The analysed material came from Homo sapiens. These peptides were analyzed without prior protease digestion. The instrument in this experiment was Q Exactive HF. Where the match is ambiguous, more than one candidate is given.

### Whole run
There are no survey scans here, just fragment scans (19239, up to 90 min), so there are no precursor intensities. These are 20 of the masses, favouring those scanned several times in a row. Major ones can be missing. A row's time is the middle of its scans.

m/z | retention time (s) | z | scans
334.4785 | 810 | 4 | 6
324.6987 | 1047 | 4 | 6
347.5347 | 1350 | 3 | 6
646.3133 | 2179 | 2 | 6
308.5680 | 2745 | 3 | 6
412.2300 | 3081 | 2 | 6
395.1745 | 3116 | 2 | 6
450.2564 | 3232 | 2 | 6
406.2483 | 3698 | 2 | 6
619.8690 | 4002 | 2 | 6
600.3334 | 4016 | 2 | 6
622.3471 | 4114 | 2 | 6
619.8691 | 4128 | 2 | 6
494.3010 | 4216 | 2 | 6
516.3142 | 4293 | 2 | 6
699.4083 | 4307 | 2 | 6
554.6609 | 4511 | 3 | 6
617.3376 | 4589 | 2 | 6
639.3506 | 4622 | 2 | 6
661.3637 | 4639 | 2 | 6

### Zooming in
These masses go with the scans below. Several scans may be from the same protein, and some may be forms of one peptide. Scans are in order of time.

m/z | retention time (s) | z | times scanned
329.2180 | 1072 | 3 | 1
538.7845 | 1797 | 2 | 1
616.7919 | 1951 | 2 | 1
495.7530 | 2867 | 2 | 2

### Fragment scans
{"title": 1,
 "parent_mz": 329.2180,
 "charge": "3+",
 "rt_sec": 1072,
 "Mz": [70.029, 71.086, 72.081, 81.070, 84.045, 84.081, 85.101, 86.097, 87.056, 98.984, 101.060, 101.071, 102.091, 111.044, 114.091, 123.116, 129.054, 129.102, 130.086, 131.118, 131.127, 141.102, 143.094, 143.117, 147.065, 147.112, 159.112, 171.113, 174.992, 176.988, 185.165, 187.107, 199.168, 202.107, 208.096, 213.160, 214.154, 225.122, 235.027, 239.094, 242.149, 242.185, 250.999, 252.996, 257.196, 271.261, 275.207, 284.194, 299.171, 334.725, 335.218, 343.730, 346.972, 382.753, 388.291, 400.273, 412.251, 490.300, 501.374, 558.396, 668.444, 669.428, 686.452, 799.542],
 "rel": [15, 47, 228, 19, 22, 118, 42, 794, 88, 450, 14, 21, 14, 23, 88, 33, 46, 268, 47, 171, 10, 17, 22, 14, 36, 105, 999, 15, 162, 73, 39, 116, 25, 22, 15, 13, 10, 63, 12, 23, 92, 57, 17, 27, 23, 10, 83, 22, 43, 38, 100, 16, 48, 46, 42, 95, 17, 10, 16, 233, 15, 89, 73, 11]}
First choice: SVLQGLLKK (prob. 0.99)
Assigned peaks: 72.081 (imm V) | 84.045 (imm Q-NH3) | 84.081 (imm K-NH3) | 86.097 (imm L/I) | 101.071 (imm Q) | 129.102 (y1-H2O) | 130.086 (y1-NH3) | 143.117 (int(GL-CO)) | 147.112 (y1) | 159.112 (a2) | 171.113 (int(GL)) | 185.165 (int(VL-CO)) | 187.107 (b2) | 213.160 (int(VL)) | 214.154 (int(LQ-CO)) | 242.149 (int(LQ)) | 242.185 (int(LK)) | 257.196 (y2-H2O) | 275.207 (y2) | 284.194 (int(GLL)) | 299.171 (int(LQG)) | 335.218 (y6-NH3(2+)) | 343.730 (y6(2+)) | 388.291 (y3) | 400.273 (y7(2+)) | 412.251 (int(LQGL)) | 501.374 (y4) | 558.396 (y5) | 669.428 (y6-NH3) | 686.452 (y6) | 799.542 (y7)

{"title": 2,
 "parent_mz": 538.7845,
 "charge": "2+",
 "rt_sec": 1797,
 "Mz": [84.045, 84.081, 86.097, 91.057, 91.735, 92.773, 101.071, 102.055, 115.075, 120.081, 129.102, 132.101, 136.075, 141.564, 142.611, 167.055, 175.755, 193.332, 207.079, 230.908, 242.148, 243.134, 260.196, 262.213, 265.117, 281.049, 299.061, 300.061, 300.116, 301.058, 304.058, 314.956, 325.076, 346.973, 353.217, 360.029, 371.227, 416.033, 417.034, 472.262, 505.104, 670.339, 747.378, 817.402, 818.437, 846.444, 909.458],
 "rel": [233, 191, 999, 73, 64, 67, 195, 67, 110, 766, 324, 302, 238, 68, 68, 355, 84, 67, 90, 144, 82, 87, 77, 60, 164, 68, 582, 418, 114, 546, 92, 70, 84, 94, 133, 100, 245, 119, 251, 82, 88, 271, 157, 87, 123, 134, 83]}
First choice: KELPSDFQL (prob. 0.98)
Assigned peaks: 84.045 (imm E-H2O) | 84.081 (imm K-NH3) | 86.097 (imm L/I) | 101.071 (imm Q) | 102.055 (imm E) | 120.081 (imm F) | 132.101 (y1) | 242.148 (y2-H2O) | 243.134 (y2-NH3) | 353.217 (b3-H2O) | 371.227 (b3) | 670.339 (b6) | 817.402 (b7)

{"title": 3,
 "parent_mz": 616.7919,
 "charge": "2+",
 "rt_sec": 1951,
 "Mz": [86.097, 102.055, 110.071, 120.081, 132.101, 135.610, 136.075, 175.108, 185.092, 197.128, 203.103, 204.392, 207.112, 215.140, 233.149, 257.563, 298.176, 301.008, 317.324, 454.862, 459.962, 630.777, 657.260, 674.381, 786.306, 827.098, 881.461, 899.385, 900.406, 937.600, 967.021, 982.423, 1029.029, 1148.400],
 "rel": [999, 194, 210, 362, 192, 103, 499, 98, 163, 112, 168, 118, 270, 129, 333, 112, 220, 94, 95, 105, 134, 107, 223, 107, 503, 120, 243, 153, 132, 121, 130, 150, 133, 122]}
First choice: HEENFEITTL (prob. 0.99)
Assigned peaks: 86.097 (imm L/I) | 102.055 (imm E) | 110.071 (imm H) | 120.081 (imm F) | 132.101 (y1) | 175.108 (int(TT-CO)) | 185.092 (int(TT-H2O)) | 203.103 (int(TT)) | 215.140 (y2-H2O) | 233.149 (y2) | 657.260 (b5) | 786.306 (b6) | 899.385 (b7) | 982.423 (b8-H2O)

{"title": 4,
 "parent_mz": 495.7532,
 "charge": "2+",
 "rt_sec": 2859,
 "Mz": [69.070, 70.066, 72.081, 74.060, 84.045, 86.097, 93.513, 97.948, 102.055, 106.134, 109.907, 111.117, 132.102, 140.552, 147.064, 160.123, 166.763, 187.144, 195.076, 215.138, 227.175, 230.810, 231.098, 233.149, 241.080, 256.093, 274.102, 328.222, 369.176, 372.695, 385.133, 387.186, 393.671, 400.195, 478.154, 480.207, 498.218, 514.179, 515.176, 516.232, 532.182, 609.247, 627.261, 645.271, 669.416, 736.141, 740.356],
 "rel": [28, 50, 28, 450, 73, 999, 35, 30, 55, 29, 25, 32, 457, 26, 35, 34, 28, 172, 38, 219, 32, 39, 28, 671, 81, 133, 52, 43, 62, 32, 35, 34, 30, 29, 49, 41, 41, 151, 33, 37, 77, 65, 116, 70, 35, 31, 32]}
First choice: TELGDELTL (prob. 0.99)
Assigned peaks: 74.060 (a1) | 84.045 (imm E-H2O) | 86.097 (imm L/I) | 102.055 (imm E) | 132.102 (y1) | 215.138 (y2-H2O) | 231.098 (b2) | 233.149 (y2) | 328.222 (y3-H2O) | 498.218 (b5-H2O) | 516.232 (b5) | 627.261 (b6-H2O) | 645.271 (b6)

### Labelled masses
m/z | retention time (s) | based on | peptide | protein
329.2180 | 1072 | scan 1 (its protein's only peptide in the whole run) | SVLQGLLKK | ZMIZ2 (or a close relative) (rests on one peptide)
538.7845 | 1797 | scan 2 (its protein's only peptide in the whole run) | KELPSDFQL | BIRC6 (rests on one peptide)
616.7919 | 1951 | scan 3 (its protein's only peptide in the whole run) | HEENFEITTL | TRNT1 (rests on one peptide)
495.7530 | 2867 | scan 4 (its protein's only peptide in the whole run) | TELGDELTL | SREBF2 (rests on one peptide)